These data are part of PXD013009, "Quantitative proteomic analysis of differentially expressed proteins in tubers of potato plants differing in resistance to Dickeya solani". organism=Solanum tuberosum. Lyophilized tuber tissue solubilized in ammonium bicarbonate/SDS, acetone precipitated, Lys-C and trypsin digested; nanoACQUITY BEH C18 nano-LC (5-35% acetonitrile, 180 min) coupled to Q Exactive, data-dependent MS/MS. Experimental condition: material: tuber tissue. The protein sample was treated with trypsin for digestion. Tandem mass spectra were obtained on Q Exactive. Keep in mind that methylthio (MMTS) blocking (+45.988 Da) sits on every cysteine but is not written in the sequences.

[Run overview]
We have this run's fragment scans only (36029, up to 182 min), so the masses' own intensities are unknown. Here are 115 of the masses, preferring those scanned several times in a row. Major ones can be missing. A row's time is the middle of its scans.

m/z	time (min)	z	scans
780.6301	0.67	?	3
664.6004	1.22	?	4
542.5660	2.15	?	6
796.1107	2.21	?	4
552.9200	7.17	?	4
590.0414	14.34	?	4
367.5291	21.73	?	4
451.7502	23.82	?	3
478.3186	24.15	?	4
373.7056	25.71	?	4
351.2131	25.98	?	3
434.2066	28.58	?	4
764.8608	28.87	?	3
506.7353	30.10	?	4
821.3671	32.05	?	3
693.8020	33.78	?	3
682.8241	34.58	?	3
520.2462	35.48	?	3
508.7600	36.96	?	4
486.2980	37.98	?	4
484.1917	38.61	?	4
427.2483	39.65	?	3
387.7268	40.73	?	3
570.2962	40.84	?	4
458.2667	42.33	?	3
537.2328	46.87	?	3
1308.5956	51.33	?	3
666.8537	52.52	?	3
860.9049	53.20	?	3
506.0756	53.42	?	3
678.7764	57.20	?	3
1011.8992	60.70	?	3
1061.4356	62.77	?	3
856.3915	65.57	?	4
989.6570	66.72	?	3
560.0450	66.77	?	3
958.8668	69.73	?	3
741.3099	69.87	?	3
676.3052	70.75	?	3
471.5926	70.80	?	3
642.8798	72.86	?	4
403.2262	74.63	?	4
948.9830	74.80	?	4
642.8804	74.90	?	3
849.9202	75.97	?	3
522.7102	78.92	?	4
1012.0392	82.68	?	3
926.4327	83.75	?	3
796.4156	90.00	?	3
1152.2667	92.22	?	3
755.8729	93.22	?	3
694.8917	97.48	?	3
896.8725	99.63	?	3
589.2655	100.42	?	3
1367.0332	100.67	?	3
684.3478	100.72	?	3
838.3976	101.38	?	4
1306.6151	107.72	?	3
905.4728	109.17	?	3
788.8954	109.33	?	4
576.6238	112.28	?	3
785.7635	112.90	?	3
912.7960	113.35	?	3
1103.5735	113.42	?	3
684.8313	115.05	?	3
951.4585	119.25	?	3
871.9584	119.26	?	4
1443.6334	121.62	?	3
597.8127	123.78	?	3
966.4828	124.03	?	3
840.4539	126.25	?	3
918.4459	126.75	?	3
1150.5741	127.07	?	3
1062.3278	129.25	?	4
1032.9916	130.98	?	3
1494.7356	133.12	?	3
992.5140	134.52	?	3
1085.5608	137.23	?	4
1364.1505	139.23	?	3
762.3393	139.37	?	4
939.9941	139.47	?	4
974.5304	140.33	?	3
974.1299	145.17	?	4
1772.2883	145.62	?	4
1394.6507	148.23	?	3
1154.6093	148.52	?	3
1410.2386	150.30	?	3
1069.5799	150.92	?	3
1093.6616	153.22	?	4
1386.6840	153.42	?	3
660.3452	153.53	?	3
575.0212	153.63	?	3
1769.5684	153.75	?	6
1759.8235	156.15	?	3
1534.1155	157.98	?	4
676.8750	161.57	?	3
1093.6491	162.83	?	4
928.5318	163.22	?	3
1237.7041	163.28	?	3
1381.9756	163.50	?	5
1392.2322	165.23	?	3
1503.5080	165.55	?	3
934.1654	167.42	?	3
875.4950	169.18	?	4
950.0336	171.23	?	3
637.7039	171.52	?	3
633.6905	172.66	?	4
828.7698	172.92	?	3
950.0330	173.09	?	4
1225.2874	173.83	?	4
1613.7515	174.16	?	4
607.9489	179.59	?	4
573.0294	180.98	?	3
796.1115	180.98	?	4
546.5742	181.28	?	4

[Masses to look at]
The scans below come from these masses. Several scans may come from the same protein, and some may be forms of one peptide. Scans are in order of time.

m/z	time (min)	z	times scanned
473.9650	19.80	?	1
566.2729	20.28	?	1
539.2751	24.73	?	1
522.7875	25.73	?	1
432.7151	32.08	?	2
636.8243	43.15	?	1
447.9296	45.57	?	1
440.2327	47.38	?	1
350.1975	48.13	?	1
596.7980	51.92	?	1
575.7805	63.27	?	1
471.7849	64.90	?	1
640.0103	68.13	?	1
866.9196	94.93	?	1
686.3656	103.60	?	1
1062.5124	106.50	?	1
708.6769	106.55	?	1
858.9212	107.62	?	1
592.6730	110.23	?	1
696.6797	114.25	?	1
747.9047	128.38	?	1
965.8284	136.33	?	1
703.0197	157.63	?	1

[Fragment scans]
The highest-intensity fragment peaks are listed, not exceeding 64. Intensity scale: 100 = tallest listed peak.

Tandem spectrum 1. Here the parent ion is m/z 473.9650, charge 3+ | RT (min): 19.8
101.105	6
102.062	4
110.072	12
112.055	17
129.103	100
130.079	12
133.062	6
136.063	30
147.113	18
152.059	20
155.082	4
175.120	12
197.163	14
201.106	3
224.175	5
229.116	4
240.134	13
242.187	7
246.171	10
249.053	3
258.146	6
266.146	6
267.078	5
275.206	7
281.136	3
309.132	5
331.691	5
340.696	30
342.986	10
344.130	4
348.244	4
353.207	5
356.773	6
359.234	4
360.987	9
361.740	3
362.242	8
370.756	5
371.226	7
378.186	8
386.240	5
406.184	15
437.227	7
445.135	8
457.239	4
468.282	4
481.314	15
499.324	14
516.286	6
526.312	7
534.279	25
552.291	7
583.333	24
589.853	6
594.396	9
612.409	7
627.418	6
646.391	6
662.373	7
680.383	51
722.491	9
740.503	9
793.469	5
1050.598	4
Putative peptide: KINKVIHEVAIR
Certainty: tentative
Protein: Zinc finger protein (M1DC44), if the peptide is right
Ion assignments: 175.120: y1, 359.234: y3, 589.853: y10++, 646.391: y11++, 242.187: b2, 224.175: b2-H2O, 468.282: precursor-NH3+++, 110.072: Imm-H

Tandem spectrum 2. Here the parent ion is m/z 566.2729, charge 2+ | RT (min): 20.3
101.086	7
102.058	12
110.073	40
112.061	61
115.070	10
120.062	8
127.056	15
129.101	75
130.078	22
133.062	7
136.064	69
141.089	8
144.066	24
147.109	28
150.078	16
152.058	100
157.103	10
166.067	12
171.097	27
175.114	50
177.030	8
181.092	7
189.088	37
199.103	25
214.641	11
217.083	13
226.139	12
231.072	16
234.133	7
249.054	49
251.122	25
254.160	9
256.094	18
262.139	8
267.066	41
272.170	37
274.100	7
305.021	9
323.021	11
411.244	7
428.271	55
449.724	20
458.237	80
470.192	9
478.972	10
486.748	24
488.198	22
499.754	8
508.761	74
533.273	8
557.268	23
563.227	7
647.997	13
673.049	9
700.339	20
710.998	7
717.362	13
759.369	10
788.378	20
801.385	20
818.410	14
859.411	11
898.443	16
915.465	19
Putative peptide: DTPTSSDRPR
Certainty: confident
Protein: Elongation factor Ts, mitochondrial (EFTS, A0ABQ7UCS6)
Ion assignments: 272.170: y2, 428.271: y3, 717.362: y6, 818.410: y7, 915.465: y8, 458.237: y8++, 508.761: y9++, 217.083: b2, 254.160: y2-H2O, 411.244: y3-NH3, 700.339: y6-NH3, 801.385: y7-NH3, 898.443: y8-NH3, 449.724: y8-NH3++, 499.754: y9-H2O++, 189.088: a2, 557.268: precursor-H2O++, 488.198: int PTSSD

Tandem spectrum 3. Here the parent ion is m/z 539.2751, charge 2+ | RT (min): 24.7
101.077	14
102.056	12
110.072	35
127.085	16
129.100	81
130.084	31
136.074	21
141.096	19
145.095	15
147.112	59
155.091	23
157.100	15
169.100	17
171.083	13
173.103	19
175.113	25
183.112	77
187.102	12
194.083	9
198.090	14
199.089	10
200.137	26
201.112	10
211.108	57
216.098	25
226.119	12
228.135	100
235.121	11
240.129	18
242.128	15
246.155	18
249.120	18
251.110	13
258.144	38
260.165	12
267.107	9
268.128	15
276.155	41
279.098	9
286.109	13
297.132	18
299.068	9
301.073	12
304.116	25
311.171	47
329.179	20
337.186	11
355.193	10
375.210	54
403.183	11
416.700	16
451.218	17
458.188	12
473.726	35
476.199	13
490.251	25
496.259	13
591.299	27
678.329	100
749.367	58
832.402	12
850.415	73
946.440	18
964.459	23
Putative peptide: LNTASTDVEK
Certainty: confident
Protein: ATP synthase subunit delta', mitochondrial (M1AU77)
Ion assignments: 147.112: y1, 276.155: y2, 490.251: y4, 591.299: y5, 678.329: y6, 749.367: y7, 850.415: y8, 964.459: y9, 228.135: b2, 329.179: b3, 258.144: y2-H2O, 832.402: y8-H2O, 946.440: y9-H2O, 473.726: y9-H2O++, 211.108: b2-NH3, 311.171: b3-H2O, 200.137: a2, 216.098: int NT, 304.116: int STD, 403.183: int STDV, 102.056: Imm-E

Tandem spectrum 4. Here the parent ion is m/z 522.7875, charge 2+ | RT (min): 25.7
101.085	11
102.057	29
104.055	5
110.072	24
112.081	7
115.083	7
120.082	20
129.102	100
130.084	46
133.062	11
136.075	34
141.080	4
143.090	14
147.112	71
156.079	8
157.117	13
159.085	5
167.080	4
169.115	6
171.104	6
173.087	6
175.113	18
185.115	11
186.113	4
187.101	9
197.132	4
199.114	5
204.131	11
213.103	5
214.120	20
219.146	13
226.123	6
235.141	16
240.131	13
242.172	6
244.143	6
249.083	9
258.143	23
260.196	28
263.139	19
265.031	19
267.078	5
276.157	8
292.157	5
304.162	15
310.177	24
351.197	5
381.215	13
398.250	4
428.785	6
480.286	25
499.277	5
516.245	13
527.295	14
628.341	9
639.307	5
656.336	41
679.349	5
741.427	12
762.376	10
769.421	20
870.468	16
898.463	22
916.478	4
Putative peptide: RLQEELEK
Certainty: confident
Protein: Eukaryotic translation initiation factor 5B (KY290_019690, A0ABQ7VHS8)
Ion assignments: 147.112: y1, 276.157: y2, 398.250: b3, 527.295: b4, 656.336: b5, 769.421: b6, 898.463: b7, 129.102: y1-H2O, 130.084: y1-NH3, 258.143: y2-H2O, 639.307: b5-NH3, 628.341: a5, 741.427: a6, 870.468: a7, 102.057: Imm-E

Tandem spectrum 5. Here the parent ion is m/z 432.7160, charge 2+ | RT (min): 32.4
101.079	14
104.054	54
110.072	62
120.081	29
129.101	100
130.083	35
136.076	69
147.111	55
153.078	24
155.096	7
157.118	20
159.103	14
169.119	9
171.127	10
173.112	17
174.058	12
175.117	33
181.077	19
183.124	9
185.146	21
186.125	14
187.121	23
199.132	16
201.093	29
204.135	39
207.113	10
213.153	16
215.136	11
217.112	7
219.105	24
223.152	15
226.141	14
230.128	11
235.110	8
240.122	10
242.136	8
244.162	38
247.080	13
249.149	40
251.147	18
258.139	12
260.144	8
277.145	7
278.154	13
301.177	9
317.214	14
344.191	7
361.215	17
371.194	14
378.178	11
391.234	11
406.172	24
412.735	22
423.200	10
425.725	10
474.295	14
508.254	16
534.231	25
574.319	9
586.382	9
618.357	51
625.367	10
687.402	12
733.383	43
Putative peptide: MDGSISVR
Certainty: leaning
Protein: Protein-L-isoaspartate O-methyltransferase (LOC102598632, M1B870), if the peptide is right
Ion assignments: 175.117: y1, 361.215: y3, 474.295: y4, 618.357: y6, 733.383: y7, 344.191: y3-NH3, 104.054: Imm-M

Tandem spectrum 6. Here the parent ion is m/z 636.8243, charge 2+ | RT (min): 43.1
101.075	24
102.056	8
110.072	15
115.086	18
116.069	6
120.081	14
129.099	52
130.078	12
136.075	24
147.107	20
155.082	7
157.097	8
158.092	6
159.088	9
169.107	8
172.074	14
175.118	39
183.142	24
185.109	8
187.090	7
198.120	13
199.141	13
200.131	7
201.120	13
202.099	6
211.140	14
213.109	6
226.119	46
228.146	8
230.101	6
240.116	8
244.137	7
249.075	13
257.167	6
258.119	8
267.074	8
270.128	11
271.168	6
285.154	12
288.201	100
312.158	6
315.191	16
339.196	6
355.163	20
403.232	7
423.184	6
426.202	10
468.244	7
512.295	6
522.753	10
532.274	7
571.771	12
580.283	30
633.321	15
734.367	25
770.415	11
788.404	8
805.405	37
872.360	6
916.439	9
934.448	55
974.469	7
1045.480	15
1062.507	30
Putative peptide: LPQEATTEDLR
Certainty: confident
Protein: RRM domain-containing protein (KY290_026879, A0ABQ7UZF3)
Ion assignments: 175.118: y1, 288.201: y2, 403.232: y3, 532.274: y4, 633.321: y5, 734.367: y6, 805.405: y7, 934.448: y8, 1062.507: y9, 580.283: y10++, 468.244: b4, 158.092: y1-NH3, 916.439: y8-H2O, 1045.480: y9-NH3, 522.753: y9-H2O++, 571.771: y10-NH3++, 226.119: int PQ, 355.163: int PQE, 102.056: Imm-E

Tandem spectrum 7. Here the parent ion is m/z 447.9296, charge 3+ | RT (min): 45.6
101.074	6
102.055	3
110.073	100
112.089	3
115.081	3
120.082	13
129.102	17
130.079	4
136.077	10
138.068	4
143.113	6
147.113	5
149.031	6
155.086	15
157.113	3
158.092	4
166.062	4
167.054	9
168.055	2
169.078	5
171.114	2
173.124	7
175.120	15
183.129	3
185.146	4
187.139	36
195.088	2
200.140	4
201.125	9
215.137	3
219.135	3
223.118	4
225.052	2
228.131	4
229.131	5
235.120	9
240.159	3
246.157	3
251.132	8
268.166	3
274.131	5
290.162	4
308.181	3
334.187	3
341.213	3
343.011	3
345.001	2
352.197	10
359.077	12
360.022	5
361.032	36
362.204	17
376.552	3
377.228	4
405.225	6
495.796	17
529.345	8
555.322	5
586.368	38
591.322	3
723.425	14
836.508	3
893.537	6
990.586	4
Putative peptide: TLHPGIHGGILAR
Certainty: confident
Protein: MGS-like domain-containing protein (KY290_034342, A0ABQ7U411)
Ion assignments: 175.120: y1, 246.157: y2, 529.345: y5, 586.368: y6, 723.425: y7, 836.508: y8, 893.537: y9, 990.586: y10, 495.796: y10++, 376.552: y11+++, 215.137: b2, 352.197: b3, 158.092: y1-NH3, 229.131: y2-NH3, 334.187: b3-H2O, 171.114: int GI, 195.088: int HG, 235.120: int HP, 268.166: int PGI, 405.225: int LHPG, 110.073: Imm-H

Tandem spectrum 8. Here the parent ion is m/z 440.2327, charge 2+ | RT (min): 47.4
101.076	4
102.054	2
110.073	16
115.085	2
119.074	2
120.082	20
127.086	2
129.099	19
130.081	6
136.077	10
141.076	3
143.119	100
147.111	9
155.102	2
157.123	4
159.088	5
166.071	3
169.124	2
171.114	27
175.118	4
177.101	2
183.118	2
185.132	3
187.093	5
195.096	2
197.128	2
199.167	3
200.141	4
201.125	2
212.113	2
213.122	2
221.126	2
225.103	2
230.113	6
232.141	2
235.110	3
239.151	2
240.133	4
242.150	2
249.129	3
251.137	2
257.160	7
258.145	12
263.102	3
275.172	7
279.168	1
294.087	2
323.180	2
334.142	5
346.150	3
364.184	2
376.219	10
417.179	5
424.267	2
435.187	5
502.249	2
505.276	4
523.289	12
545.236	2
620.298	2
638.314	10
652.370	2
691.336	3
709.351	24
Putative peptide: GLADFTQK
Certainty: confident
Protein: ATP synthase subunit delta', mitochondrial (M1AU77)
Ion assignments: 147.111: y1, 275.172: y2, 376.219: y3, 523.289: y4, 638.314: y5, 709.351: y6, 171.114: b2, 242.150: b3, 257.160: y2-H2O, 258.145: y2-NH3, 505.276: y4-H2O, 620.298: y5-H2O, 691.336: y6-H2O, 143.119: a2, 230.113: int TQ, 235.110: int DF-CO, 263.102: int DF, 334.142: int ADF, 435.187: int ADFT, 120.082: Imm-F

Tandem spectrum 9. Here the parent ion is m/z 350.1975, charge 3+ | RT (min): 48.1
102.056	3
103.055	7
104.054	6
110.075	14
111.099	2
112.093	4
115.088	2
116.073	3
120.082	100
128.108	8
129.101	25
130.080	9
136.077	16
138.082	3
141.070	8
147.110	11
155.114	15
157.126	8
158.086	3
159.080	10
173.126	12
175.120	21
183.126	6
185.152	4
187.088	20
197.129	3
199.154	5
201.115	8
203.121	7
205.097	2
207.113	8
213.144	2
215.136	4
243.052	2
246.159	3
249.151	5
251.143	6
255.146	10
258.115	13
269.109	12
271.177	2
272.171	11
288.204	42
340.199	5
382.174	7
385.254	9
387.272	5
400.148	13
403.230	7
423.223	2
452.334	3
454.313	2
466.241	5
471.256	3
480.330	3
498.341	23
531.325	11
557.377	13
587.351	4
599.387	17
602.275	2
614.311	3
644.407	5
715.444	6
Putative peptide: FGEAIKDIR
Certainty: confident
Protein: NIF system FeS cluster assembly NifU C-terminal domain-containing protein (KY290_001783, A0ABQ7WN88)
Ion assignments: 175.120: y1, 288.204: y2, 403.230: y3, 531.325: y4, 644.407: y5, 715.444: y6, 205.097: b2, 271.177: y2-NH3, 187.088: b2-H2O, 102.056: Imm-E, 120.082: Imm-F

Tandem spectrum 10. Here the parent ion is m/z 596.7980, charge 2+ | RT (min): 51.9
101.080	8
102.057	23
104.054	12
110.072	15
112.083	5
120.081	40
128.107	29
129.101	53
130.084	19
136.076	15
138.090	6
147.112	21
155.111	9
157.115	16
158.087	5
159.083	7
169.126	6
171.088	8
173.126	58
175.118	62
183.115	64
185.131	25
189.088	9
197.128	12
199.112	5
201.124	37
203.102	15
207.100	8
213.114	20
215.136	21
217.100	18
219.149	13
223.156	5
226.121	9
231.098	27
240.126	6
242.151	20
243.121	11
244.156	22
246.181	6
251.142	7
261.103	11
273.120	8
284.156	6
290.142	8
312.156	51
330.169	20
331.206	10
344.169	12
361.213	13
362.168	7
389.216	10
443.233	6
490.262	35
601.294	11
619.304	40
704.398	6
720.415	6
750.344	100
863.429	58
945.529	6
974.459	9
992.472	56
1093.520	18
Putative peptide: VTEIMETVDR
Certainty: confident
Protein: Protein-L-isoaspartate O-methyltransferase (LOC102598632, M1B870)
Ion assignments: 175.118: y1, 389.216: y3, 490.262: y4, 619.304: y5, 750.344: y6, 863.429: y7, 992.472: y8, 1093.520: y9, 201.124: b2, 330.169: b3, 273.120: y2-NH3, 601.294: y5-H2O, 974.459: y8-H2O, 183.115: b2-H2O, 312.156: b3-H2O, 173.126: a2, 203.102: int TE-CO, 231.098: int TE, 102.057: Imm-E, 104.054: Imm-M

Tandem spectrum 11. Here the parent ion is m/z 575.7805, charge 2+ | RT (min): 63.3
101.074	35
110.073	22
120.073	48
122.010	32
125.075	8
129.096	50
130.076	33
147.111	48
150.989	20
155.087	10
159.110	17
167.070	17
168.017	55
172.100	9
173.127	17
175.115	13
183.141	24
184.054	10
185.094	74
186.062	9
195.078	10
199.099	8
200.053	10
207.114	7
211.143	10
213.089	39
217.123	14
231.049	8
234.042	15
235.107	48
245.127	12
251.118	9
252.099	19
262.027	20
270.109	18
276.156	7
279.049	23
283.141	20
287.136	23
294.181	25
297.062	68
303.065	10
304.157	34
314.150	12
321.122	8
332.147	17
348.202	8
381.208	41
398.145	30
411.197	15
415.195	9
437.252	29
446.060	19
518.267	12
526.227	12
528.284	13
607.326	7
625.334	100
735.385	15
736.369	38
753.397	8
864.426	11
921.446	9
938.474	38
Putative peptide: DPGQQPFSFK
Certainty: confident
Protein: peptidylprolyl isomerase (KY290_002983, A0ABQ7WRL6)
Ion assignments: 147.111: y1, 294.181: y2, 381.208: y3, 528.284: y4, 625.334: y5, 753.397: y6, 938.474: y8, 518.267: y9++, 213.089: b2, 270.109: b3, 526.227: b5, 607.326: y5-H2O, 735.385: y6-H2O, 736.369: y6-NH3, 864.426: y7-NH3, 921.446: y8-NH3, 195.078: b2-H2O, 252.099: b3-H2O, 185.094: a2, 283.141: int PGQ, 411.197: int PGQQ

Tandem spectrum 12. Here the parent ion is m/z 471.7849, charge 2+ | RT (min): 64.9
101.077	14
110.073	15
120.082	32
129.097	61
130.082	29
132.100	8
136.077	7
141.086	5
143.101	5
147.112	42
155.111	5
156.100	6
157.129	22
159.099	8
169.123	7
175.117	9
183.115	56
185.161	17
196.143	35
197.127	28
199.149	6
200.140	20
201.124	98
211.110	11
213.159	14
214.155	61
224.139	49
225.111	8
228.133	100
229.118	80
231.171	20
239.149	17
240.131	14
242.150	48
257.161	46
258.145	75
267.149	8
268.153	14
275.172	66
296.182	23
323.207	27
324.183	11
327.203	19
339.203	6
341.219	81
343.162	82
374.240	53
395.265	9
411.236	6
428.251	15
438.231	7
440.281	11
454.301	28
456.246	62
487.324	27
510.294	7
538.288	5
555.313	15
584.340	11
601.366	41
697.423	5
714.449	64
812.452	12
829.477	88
Putative peptide: IDLNLVQK
Certainty: confident
Protein: ATP synthase subunit delta', mitochondrial (M1AU77)
Ion assignments: 147.112: y1, 275.172: y2, 374.240: y3, 487.324: y4, 601.366: y5, 714.449: y6, 829.477: y7, 229.118: b2, 456.246: b4, 257.161: y2-H2O, 258.145: y2-NH3, 584.340: y5-NH3, 697.423: y6-NH3, 812.452: y7-NH3, 211.110: b2-H2O, 438.231: b4-H2O, 201.124: a2, 428.251: a4, 327.203: int NLV, 341.219: int LNL, 343.162: int DLN

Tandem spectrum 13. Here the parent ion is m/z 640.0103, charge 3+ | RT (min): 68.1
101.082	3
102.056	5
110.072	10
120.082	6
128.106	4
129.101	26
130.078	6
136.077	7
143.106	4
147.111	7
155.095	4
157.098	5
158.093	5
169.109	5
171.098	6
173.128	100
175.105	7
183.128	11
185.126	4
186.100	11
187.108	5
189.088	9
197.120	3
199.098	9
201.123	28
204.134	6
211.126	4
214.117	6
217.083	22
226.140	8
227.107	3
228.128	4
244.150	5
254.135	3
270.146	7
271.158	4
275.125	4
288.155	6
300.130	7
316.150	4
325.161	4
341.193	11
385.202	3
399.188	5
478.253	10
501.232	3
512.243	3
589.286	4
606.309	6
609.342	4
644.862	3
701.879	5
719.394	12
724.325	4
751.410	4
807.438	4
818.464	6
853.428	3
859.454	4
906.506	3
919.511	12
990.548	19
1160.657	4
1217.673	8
Putative peptide: SLSEVNAGGIATVIQHHGK
Certainty: confident
Protein: MGS-like domain-containing protein (KY290_034342, A0ABQ7U411)
Ion assignments: 147.111: y1, 204.134: y2, 341.193: y3, 171.098: y3++, 478.253: y4, 606.309: y5, 719.394: y6, 818.464: y7, 919.511: y8, 990.548: y9, 1160.657: y11, 1217.673: y12, 609.342: y12++, 644.862: y13++, 701.879: y14++, 751.410: y15++, 859.454: y17++, 201.123: b2, 288.155: b3, 129.101: y1-H2O, 187.108: y2-NH3, 589.286: y5-NH3, 270.146: b3-H2O, 399.188: b4-H2O, 173.128: a2, 185.126: int IA, 189.088: int SE-CO, 214.117: int VN, 217.083: int SE, 275.125: int HH, 300.130: int NAGG, 316.150: int SEV, 102.056: Imm-E, 110.072: Imm-H

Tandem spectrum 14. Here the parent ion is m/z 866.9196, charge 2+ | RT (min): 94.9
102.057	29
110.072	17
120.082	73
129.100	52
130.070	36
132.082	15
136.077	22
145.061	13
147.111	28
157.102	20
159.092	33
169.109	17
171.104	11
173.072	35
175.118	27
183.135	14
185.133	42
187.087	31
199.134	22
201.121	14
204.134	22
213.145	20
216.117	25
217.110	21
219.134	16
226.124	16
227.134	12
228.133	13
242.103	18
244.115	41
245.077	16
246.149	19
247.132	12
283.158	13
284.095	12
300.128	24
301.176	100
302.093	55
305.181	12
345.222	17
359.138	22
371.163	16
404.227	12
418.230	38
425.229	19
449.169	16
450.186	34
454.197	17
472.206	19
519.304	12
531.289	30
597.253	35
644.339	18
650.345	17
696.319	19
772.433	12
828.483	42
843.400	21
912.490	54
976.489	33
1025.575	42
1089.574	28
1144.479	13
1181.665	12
Putative peptide: GWDEGVLGM[Oxidation]QLGEVAR
Certainty: fairly confident
Protein: peptidylprolyl isomerase (KY290_002983, A0ABQ7WRL6)
Ion assignments: 175.118: y1, 345.222: y3, 531.289: y5, 772.433: y7, 976.489: y9, 1089.574: y10, 359.138: b3, 912.490: y9-CH4SO, 1025.575: y10-CH4SO, 1181.665: y12-CH4SO, 102.057: Imm-E, 159.092: Imm-W

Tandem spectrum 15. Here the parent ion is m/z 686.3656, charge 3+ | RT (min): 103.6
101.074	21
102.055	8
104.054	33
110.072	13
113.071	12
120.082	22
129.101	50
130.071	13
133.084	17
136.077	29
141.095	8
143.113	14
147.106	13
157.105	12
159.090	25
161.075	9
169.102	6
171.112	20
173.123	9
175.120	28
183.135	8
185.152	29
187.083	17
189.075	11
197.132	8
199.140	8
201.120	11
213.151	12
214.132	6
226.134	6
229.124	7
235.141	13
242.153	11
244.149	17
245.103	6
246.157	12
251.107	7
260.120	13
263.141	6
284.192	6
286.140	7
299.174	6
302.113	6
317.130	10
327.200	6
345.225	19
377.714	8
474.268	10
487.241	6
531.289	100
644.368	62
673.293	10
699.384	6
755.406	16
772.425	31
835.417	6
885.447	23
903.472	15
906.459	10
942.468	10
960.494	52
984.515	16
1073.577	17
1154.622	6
Compared with scan 14, this peptide measures about 324.25 Da heavier. The peaks in common include scan 14's y1, y3, y5 and y7.
Putative peptide: VIKGWDEGVLGMQLGEVAR
Certainty: confident
Protein: peptidylprolyl isomerase (KY290_002983, A0ABQ7WRL6)
Ion assignments: 175.120: y1, 246.157: y2, 345.225: y3, 474.268: y4, 531.289: y5, 644.368: y6, 772.425: y7, 903.472: y8, 960.494: y9, 1073.577: y10, 699.384: b6, 885.447: b8, 984.515: b9, 1154.622: b11, 229.124: y4-NH3++, 755.406: y7-NH3, 377.714: y7-H2O++, 171.112: int LG, 286.140: int EGV, 299.174: int QLG, 302.113: int WD, 317.130: int GMQ, 102.055: Imm-E, 104.054: Imm-M, 159.090: Imm-W

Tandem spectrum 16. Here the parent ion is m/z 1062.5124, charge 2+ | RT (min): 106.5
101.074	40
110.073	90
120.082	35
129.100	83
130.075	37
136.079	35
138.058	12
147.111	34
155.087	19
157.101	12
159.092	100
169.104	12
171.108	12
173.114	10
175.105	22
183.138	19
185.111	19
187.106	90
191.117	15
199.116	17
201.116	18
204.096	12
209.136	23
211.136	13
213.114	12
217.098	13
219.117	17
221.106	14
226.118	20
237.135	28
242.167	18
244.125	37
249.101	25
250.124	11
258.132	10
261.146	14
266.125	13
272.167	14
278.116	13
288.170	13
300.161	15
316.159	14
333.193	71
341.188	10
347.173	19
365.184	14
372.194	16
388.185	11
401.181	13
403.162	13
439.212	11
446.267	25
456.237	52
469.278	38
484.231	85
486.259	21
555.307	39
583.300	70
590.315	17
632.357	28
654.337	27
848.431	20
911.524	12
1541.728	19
Putative peptide: AFQHVASYDSAVSEWLWK
Certainty: confident
Protein: MGS-like domain-containing protein (KY290_034342, A0ABQ7U411)
Ion assignments: 147.111: y1, 333.193: y2, 632.357: y4, 848.431: y6, 1541.728: y13, 347.173: b3, 484.231: b4, 583.300: b5, 654.337: b6, 191.117: a2, 456.237: a4, 555.307: a5, 403.162: int SEW, 110.073: Imm-H, 120.082: Imm-F, 136.079: Imm-Y, 159.092: Imm-W

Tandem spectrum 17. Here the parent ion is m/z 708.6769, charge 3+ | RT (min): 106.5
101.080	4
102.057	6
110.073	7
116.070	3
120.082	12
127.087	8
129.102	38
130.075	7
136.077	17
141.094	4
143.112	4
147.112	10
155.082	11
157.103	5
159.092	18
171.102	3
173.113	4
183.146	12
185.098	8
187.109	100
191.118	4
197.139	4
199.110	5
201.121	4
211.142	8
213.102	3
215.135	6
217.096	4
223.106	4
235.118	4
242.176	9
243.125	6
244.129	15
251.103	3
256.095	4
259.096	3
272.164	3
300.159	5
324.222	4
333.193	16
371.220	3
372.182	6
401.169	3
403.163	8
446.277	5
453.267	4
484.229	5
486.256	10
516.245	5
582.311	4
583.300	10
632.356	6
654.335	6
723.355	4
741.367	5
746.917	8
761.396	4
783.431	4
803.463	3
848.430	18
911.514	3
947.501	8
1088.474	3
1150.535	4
Same neutral mass as scan 16, in a different charge state and at about the same time. Shared peaks include that scan's b4, b5, b6, y1, y2, y4 and y6.
Putative peptide: AFQHVASYDSAVSEWLWK
Certainty: confident
Protein: MGS-like domain-containing protein (KY290_034342, A0ABQ7U411)
Ion assignments: 147.112: y1, 333.193: y2, 446.277: y3, 632.356: y4, 761.396: y5, 848.430: y6, 947.501: y7, 484.229: b4, 583.300: b5, 654.335: b6, 741.367: b7, 129.102: y1-H2O, 723.355: b7-H2O, 1088.474: b10-H2O, 191.118: a2, 403.163: int SEW, 516.245: int SEWL, 102.057: Imm-E, 110.073: Imm-H, 120.082: Imm-F, 136.077: Imm-Y, 159.092: Imm-W

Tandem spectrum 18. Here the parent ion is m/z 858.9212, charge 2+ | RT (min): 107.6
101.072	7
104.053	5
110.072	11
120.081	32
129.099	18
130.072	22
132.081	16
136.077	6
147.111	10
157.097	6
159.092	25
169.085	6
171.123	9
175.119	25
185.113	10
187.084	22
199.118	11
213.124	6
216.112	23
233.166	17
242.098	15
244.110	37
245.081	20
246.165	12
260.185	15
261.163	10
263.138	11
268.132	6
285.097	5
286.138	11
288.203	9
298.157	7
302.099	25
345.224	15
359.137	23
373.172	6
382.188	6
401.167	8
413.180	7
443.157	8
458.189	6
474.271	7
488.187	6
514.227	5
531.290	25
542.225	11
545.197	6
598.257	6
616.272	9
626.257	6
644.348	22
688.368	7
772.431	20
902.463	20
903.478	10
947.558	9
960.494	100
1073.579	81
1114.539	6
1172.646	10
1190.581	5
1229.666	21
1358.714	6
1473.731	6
Compared with scan 14, the neutral mass is about 16.00 Da lighter. Shared peaks include scan 14's b3, y1, y3, y5 and y7. Moved by the same mass: scan 14's y9 to 960.494, y10 to 1073.579.
Putative peptide: GWDEGVLGMQLGEVAR
Certainty: confident
Protein: peptidylprolyl isomerase (KY290_002983, A0ABQ7WRL6)
Ion assignments: 175.119: y1, 345.224: y3, 474.271: y4, 531.290: y5, 772.431: y7, 903.478: y8, 960.494: y9, 1073.579: y10, 1172.646: y11, 1229.666: y12, 1358.714: y13, 1473.731: y14, 244.110: b2, 359.137: b3, 488.187: b4, 545.197: b5, 626.257: b6-H2O, 216.112: a2, 157.097: int GV, 286.138: int EGV, 302.099: int DEG, 401.167: int DEGV, 101.072: Imm-Q, 104.053: Imm-M, 159.092: Imm-W

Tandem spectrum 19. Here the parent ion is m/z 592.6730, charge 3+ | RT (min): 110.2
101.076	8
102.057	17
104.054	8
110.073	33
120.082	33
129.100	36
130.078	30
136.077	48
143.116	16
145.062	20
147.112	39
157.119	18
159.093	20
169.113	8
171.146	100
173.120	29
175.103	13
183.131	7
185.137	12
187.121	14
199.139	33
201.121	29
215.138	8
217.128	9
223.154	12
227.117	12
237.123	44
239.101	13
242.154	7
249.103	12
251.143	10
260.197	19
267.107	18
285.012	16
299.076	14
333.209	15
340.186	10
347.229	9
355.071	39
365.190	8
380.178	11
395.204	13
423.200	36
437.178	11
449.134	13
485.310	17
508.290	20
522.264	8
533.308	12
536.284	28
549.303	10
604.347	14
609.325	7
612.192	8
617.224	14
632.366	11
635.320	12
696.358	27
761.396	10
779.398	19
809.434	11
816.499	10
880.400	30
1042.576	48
Putative peptide: VVGVEHIPELVAWSIK
Certainty: fairly confident
Protein: Protein-L-isoaspartate O-methyltransferase (LOC102598632, M1B870)
Ion assignments: 147.112: y1, 260.197: y2, 347.229: y3, 533.308: y4, 604.347: y5, 816.499: y7, 171.146: a2, 340.186: int IPE, 423.200: int GVEH, 110.073: Imm-H, 159.093: Imm-W

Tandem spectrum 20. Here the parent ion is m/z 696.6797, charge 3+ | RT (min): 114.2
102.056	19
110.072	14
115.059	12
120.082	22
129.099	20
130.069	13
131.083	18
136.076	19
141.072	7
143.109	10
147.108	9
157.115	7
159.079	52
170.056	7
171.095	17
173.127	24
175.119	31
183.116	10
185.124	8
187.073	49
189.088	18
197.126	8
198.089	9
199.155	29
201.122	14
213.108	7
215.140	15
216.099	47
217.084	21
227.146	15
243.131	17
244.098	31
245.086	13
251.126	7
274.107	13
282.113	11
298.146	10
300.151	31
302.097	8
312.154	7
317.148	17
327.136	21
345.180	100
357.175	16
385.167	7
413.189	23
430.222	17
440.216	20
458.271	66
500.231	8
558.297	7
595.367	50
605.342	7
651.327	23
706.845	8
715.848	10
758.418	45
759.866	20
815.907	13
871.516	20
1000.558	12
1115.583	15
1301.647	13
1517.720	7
Putative peptide: TGGELISEGEDELYHLGIR
Certainty: confident
Protein: Multiple inositol polyphosphate phosphatase 1 (LOC102580208, M1CL17)
Ion assignments: 175.119: y1, 595.367: y5, 871.516: y7, 1000.558: y8, 1115.583: y9, 558.297: y9++, 1301.647: y11, 651.327: y11++, 715.848: y12++, 1517.720: y13, 815.907: y14++, 216.099: b3, 706.845: y12-H2O++, 198.089: b3-H2O, 440.216: b5-H2O, 131.083: a2, 302.097: int GED, 357.175: int GGEL, 102.056: Imm-E, 110.072: Imm-H, 136.076: Imm-Y

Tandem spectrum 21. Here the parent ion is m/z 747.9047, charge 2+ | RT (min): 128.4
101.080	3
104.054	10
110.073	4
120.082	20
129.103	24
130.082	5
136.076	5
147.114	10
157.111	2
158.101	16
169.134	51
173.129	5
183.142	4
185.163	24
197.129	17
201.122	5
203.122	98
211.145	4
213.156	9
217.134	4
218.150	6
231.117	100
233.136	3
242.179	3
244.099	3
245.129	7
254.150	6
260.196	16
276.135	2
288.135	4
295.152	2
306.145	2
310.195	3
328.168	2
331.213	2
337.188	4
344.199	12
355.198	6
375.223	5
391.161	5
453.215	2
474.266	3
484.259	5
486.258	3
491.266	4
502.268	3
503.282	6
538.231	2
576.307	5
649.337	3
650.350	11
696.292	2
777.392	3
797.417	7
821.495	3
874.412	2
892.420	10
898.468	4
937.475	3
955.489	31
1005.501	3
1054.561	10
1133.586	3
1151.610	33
Putative peptide: MVIPVGTFFQDLK
Certainty: confident
Protein: Protein-L-isoaspartate O-methyltransferase (LOC102598632, M1B870)
Ion assignments: 147.114: y1, 260.196: y2, 375.223: y3, 503.282: y4, 650.350: y5, 797.417: y6, 898.468: y7, 955.489: y8, 1054.561: y9, 1151.610: y10, 576.307: y10++, 231.117: b2, 344.199: b3, 129.103: y1-H2O, 486.258: y4-NH3, 937.475: y8-H2O, 1133.586: y10-H2O, 203.122: a2, 169.134: int PV-CO, 197.129: int PV, 211.145: int IP, 254.150: int PVG, 276.135: int FQ, 288.135: int GTF-H2O, 306.145: int GTF, 355.198: int PVGT, 391.161: int FQD, 453.215: int GTFF, 502.268: int PVGTF, 538.231: int FFQD, 649.337: int PVGTFF, 104.054: Imm-M, 120.082: Imm-F

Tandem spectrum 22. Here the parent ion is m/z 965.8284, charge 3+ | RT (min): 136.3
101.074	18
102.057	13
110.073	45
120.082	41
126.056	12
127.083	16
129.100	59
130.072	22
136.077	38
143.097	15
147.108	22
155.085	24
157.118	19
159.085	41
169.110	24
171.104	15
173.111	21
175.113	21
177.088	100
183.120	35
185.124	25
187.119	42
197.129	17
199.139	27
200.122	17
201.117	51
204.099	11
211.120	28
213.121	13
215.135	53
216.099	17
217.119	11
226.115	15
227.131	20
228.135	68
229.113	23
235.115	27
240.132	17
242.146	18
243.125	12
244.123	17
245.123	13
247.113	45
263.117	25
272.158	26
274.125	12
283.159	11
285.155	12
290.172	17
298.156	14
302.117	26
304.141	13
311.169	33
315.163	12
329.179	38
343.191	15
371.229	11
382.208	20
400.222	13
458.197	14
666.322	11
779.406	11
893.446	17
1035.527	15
Putative peptide: LNTASTDVEKAEAQIGVDVHSALNAALTG
Certainty: tentative
Protein: ATP synthase subunit delta', mitochondrial (M1AU77), if the peptide is right
Ion assignments: 177.088: y2, 290.172: y3, 228.135: b2, 329.179: b3, 400.222: b4, 272.158: y3-H2O, 311.169: b3-H2O, 382.208: b4-H2O, 102.057: Imm-E, 110.073: Imm-H

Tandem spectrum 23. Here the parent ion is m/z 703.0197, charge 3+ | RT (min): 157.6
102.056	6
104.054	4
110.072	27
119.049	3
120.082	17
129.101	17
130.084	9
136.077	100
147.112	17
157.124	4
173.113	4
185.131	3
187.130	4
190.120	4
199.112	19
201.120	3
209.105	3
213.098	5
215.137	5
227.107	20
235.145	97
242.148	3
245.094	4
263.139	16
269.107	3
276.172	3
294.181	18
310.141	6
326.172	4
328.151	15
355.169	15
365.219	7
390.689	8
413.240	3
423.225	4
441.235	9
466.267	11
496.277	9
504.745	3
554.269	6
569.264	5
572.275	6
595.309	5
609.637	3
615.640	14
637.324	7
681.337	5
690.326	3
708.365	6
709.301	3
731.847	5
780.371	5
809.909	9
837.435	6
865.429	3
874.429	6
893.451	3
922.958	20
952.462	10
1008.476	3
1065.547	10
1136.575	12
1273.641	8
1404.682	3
Putative peptide: YVPETLMHALDELETAFK
Certainty: confident
Protein: Tryptophan synthase (KY290_006453, A0ABQ7WH17)
Ion assignments: 147.112: y1, 294.181: y2, 365.219: y3, 466.267: y4, 595.309: y5, 837.435: y7, 952.462: y8, 1065.547: y9, 1136.575: y10, 1273.641: y11, 637.324: y11++, 1404.682: y12, 809.909: y14++, 874.429: y15++, 922.958: y16++, 615.640: y16+++, 263.139: b2, 129.101: y1-H2O, 276.172: y2-H2O, 865.429: y15-H2O++, 572.275: b5-H2O, 235.145: a2, 209.105: int HA, 215.137: int TL, 269.107: int MH, 310.141: int PET-H2O, 326.172: int VPE, 328.151: int PET, 441.235: int PETL, 102.056: Imm-E, 104.054: Imm-M, 110.072: Imm-H, 120.082: Imm-F, 136.077: Imm-Y

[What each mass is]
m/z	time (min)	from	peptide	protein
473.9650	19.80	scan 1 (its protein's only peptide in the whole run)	KINKVIHEVAIR (only a guess)	Zinc finger protein (M1DC44), if the peptide is right (rests on one peptide)
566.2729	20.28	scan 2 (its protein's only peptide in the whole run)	DTPTSSDRPR	EFTS (rests on one peptide)
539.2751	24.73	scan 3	LNTASTDVEK	ATP synthase subunit delta', mitochondrial (M1AU77)
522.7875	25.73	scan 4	RLQEELEK	Eukaryotic translation initiation factor 5B (A0ABQ7VHS8)
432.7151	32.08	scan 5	MDGSISVR (uncertain)	Protein-L-isoaspartate O-methyltransferase (M1B870), if the peptide is right
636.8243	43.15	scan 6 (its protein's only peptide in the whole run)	LPQEATTEDLR	RRM domain-containing protein (A0ABQ7UZF3) (rests on one peptide)
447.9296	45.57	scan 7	TLHPGIHGGILAR	MGS-like domain-containing protein (A0ABQ7U411)
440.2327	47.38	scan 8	GLADFTQK	ATP synthase subunit delta', mitochondrial (M1AU77)
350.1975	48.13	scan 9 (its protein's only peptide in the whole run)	FGEAIKDIR	NIF system FeS cluster assembly NifU C-terminal domain-containing protein (A0ABQ7WN88) (rests on one peptide)
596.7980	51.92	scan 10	VTEIMETVDR	Protein-L-isoaspartate O-methyltransferase (M1B870)
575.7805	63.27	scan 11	DPGQQPFSFK	peptidylprolyl isomerase (A0ABQ7WRL6)
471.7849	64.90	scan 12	IDLNLVQK	ATP synthase subunit delta', mitochondrial (M1AU77)
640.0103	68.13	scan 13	SLSEVNAGGIATVIQHHGK	MGS-like domain-containing protein (A0ABQ7U411)
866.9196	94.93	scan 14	GWDEGVLGM[Oxidation]QLGEVAR	peptidylprolyl isomerase (A0ABQ7WRL6)
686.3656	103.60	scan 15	VIKGWDEGVLGMQLGEVAR	peptidylprolyl isomerase (A0ABQ7WRL6)
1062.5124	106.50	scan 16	AFQHVASYDSAVSEWLWK	MGS-like domain-containing protein (A0ABQ7U411)
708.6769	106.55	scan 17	AFQHVASYDSAVSEWLWK	MGS-like domain-containing protein (A0ABQ7U411)
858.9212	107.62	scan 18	GWDEGVLGMQLGEVAR	peptidylprolyl isomerase (A0ABQ7WRL6)
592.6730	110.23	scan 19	VVGVEHIPELVAWSIK	Protein-L-isoaspartate O-methyltransferase (M1B870)
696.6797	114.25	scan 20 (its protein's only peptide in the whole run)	TGGELISEGEDELYHLGIR	Multiple inositol polyphosphate phosphatase 1 (M1CL17) (rests on one peptide)
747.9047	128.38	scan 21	MVIPVGTFFQDLK	Protein-L-isoaspartate O-methyltransferase (M1B870)
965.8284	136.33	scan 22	LNTASTDVEKAEAQIGVDVHSALNAALTG (uncertain)	ATP synthase subunit delta', mitochondrial (M1AU77), if the peptide is right
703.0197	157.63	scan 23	YVPETLMHALDELETAFK	Tryptophan synthase (A0ABQ7WH17)

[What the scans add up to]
- Scans 3, 8 and 12: 3 peptides of ATP synthase subunit delta', mitochondrial (M1AU77). These scans cover residues 287-312 of its 331 residues. Scan 22 may belong here too.
- Scans 7, 13, 16 and 17: 3 peptides of MGS-like domain-containing protein (KY290_034342, A0ABQ7U411). These scans cover residues 139-151, 249-266 and 304-322 of its 600 residues.
- Scans 10, 19 and 21: 3 peptides of Protein-L-isoaspartate O-methyltransferase (LOC102598632, M1B870). These scans cover residues 97-106, 177-192 and 251-263 of its 297 residues. Scan 5 may belong here too.
- Scans 11, 14, 15 and 18: 3 peptides of peptidylprolyl isomerase (KY290_002983, A0ABQ7WRL6). These scans cover residues 44-53 and 59-77 of its 112 residues.